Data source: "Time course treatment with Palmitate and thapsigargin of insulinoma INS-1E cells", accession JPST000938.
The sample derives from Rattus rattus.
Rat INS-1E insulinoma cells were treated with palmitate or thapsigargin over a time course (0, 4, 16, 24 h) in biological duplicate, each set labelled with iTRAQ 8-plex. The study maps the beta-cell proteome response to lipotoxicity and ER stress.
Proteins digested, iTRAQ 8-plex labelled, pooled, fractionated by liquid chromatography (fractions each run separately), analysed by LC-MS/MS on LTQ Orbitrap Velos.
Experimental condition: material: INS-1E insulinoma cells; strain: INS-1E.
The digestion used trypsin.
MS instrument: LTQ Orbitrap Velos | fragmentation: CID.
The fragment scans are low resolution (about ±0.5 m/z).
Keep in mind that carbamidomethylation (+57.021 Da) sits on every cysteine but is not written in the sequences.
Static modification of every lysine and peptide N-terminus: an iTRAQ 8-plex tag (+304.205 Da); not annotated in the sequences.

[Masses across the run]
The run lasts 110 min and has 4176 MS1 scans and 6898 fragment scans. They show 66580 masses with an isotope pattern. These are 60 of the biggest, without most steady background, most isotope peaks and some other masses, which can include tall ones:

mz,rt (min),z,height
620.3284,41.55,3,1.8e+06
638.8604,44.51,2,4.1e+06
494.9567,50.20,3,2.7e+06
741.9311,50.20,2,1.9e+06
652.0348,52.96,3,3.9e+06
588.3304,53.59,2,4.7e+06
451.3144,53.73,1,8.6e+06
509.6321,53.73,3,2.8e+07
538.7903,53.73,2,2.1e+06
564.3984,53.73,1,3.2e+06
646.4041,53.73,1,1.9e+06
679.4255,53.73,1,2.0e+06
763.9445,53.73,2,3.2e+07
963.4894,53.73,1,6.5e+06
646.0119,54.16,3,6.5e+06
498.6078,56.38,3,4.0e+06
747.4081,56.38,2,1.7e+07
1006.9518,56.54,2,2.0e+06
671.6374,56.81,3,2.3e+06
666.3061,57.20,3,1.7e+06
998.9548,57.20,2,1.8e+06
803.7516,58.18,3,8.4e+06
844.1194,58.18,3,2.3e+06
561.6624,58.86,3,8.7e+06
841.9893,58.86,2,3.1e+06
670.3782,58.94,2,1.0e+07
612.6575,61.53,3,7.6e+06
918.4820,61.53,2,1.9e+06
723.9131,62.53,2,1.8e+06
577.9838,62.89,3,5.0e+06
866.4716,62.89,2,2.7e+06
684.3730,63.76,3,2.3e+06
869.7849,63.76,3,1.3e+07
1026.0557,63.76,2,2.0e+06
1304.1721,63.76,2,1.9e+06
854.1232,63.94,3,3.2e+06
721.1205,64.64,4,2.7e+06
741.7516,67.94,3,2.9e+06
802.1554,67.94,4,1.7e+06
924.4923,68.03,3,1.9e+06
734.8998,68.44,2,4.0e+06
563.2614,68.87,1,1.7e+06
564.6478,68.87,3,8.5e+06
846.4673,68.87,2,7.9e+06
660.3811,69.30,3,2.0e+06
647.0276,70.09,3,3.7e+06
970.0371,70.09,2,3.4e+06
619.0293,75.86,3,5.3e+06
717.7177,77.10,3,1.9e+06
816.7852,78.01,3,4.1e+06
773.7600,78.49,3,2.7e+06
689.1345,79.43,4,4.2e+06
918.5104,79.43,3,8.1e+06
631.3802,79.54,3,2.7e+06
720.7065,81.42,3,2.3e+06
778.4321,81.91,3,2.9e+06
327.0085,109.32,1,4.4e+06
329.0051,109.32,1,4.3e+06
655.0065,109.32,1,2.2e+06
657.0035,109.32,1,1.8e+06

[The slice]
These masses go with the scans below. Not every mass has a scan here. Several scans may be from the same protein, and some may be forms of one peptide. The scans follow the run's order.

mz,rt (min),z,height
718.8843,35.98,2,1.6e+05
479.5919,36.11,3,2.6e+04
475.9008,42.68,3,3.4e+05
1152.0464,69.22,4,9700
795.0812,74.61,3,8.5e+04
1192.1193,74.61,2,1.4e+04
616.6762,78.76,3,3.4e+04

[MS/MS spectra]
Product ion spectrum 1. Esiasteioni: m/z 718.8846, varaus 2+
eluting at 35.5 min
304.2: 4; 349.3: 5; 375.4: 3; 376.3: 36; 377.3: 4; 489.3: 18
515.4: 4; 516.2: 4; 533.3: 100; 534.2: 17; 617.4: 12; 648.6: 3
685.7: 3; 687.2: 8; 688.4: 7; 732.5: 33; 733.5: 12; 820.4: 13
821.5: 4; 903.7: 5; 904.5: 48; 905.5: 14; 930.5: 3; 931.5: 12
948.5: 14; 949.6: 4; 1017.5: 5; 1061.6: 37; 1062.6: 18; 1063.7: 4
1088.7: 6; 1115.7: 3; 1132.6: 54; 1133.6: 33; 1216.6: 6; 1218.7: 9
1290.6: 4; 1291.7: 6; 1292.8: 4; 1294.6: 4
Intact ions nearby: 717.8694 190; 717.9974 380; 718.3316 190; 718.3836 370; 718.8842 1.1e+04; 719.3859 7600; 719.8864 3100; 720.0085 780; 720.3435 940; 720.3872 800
Labelled peaks: 349.3 -> y3 | 533.3 -> y5 | 820.4 -> y8 | 948.5 -> y9 | 1061.6 -> y10 | 376.3 -> b1 | 489.3 -> b2 | 617.4 -> b3 | 732.5 -> b4 | 904.5 -> b6 | 1017.5 -> b7 | 1088.7 -> b8 | 515.4 -> y5-H2O | 930.5 -> y9-H2O | 931.5 -> y9-NH3 | 377.3 -> b1 13C | 534.2 -> y5 13C | 733.5 -> b4 13C | 821.5 -> y8 13C | 905.5 -> b6 13C | 949.6 -> y9 13C | 1062.6 -> y10 13C
Best candidate: ALQDGDLASSR
P(correct): 99%
Protein: Exocyst complex component 1 (Exoc1, A0A8I5ZLJ5, Rattus norvegicus)

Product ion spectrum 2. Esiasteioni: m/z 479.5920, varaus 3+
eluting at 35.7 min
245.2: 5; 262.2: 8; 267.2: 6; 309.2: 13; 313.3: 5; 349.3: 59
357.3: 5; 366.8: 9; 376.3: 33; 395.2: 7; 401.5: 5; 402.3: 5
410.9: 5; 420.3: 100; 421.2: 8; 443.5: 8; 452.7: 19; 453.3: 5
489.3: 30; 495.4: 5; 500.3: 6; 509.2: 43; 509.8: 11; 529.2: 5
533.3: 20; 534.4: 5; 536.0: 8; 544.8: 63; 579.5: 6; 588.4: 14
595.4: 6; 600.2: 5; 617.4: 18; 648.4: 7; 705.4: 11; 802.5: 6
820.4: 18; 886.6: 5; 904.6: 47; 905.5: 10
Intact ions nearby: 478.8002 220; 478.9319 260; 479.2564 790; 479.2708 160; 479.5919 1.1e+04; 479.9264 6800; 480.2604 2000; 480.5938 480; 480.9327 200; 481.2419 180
The same neutral mass as scan 1, at another charge and at about the same time. The peaks in common include that scan's b1, b2, b3, b6, y3, y5 and y8.
Labelled peaks: 262.2 -> y2 | 349.3 -> y3 | 420.3 -> y4 | 533.3 -> y5 | 267.2 -> y5++ | 648.4 -> y6 | 705.4 -> y7 | 820.4 -> y8 | 410.9 -> y8++ | 376.3 -> b1 | 489.3 -> b2 | 617.4 -> b3 | 309.2 -> b3++ | 366.8 -> b4++ | 395.2 -> b5++ | 904.6 -> b6 | 452.7 -> b6++ | 509.2 -> b7++ | 544.8 -> b8++ | 588.4 -> b9++ | 802.5 -> y8-H2O | 886.6 -> b6-H2O | 536.0 -> b8-H2O++ | 579.5 -> b9-H2O++ | 421.2 -> y4 13C | 534.4 -> y5 13C | 905.5 -> b6 13C
Best candidate: ALQDGDLASSR
P(correct): 99%
Protein: Exocyst complex component 1 (Exoc1, A0A8I5ZLJ5, Rattus norvegicus)

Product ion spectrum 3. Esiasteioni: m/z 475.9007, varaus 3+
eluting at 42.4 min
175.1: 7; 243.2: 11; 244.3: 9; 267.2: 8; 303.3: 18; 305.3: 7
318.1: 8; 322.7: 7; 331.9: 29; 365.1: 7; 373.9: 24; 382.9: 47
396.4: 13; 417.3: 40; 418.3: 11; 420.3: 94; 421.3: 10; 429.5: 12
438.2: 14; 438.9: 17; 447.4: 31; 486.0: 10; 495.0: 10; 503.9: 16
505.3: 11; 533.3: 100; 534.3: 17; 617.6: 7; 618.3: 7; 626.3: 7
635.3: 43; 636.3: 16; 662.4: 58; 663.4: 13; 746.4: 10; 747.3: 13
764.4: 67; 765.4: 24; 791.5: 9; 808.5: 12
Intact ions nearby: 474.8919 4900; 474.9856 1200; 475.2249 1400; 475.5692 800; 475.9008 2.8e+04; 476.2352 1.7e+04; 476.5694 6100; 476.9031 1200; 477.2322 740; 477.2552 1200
Labelled peaks: -
Best candidate: not identified

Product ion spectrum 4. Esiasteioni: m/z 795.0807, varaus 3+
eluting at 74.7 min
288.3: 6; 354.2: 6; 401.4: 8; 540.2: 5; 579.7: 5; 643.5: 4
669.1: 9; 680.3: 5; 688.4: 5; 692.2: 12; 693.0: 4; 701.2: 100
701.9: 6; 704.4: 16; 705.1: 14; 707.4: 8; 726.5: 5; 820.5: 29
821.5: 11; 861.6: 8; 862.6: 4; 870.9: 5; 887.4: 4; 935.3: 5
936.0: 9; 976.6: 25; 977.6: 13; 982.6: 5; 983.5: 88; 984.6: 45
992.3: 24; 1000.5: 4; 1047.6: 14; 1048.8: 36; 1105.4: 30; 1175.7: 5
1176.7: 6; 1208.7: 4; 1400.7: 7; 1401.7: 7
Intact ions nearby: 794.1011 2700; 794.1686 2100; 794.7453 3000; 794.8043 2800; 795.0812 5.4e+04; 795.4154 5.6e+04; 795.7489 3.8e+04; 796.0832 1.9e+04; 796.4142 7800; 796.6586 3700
Labelled peaks: 288.3 -> y2 | 401.4 -> y3 | 643.5 -> y5 | 861.6 -> y7 | 976.6 -> y8 | 1047.6 -> y9 | 1175.7 -> y10 | 1400.7 -> y12 | 701.2 -> y12++ | 707.4 -> b3 | 354.2 -> b3++ | 820.5 -> b4 | 983.5 -> b5 | 1208.7 -> b7 | 669.1 -> b8++ | 704.4 -> b9++ | 870.9 -> b12++ | 992.3 -> b14++ | 1048.8 -> b15++ | 1105.4 -> b16++ | 692.2 -> y12-H2O++ or y12-NH3++ | 821.5 -> b4 13C | 862.6 -> y7 13C | 977.6 -> y8 13C | 984.6 -> b5 13C | 1401.7 -> y12 13C
Best candidate: CLEIYPQQADAM[Oxidation]ELLLR
P(correct): 99%
Protein: Ribosomal oxygenase 1 (Riox1, D3ZU57, Rattus norvegicus)

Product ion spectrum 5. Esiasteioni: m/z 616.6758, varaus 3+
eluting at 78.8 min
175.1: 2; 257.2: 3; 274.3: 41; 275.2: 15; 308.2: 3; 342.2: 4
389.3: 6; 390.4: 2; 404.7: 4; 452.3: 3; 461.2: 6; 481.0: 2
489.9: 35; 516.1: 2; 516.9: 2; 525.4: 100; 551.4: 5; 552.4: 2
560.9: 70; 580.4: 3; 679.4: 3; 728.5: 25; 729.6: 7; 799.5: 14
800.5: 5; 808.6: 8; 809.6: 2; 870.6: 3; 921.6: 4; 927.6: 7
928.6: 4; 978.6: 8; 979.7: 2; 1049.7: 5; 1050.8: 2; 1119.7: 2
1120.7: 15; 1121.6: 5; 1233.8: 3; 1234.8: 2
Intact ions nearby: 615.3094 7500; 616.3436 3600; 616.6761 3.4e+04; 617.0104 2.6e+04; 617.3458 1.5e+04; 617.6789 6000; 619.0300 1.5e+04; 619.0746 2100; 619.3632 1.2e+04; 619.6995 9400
Labelled peaks: 175.1 -> y1 | 274.3 -> y2 | 389.3 -> y3 | 308.2 -> y5++ | 728.5 -> y6 | 799.5 -> y7 | 870.6 -> y8 | 927.6 -> y9 | 452.3 -> b1 | 551.4 -> b2 | 679.4 -> b3 | 808.6 -> b4 | 921.6 -> b5 | 978.6 -> b6 | 489.9 -> b6++ | 1049.7 -> b7 | 525.4 -> b7++ | 1120.7 -> b8 | 560.9 -> b8++ | 1233.8 -> b9 | 257.2 -> y2-NH3 | 552.4 -> b2 13C | 729.6 -> y6 13C | 800.5 -> y7 13C | 809.6 -> b4 13C | 928.6 -> y9 13C | 979.7 -> b6 13C | 1050.8 -> b7 13C | 1121.6 -> b8 13C | 1234.8 -> b9 13C
Best candidate: FVQELGAALPEDVR
P(correct): 99%
Protein: Similar to DC8/DC31 protein (Predicted), isoform CRA_b (Nsl1, A6JGY4, Rattus norvegicus)

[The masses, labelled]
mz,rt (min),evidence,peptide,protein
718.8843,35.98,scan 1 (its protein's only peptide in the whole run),ALQDGDLASSR,Exoc1 (rests on one peptide)
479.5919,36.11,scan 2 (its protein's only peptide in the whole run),ALQDGDLASSR,Exoc1 (rests on one peptide)
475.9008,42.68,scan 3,not assigned,-
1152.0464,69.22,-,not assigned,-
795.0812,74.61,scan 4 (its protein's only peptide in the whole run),CLEIYPQQADAM[Oxidation]ELLLR,Riox1 (rests on one peptide)
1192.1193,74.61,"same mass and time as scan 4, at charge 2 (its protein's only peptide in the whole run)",CLEIYPQQADAM[Oxidation]ELLLR,Riox1 (rests on one peptide)
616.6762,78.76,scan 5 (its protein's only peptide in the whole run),FVQELGAALPEDVR,Nsl1 (rests on one peptide)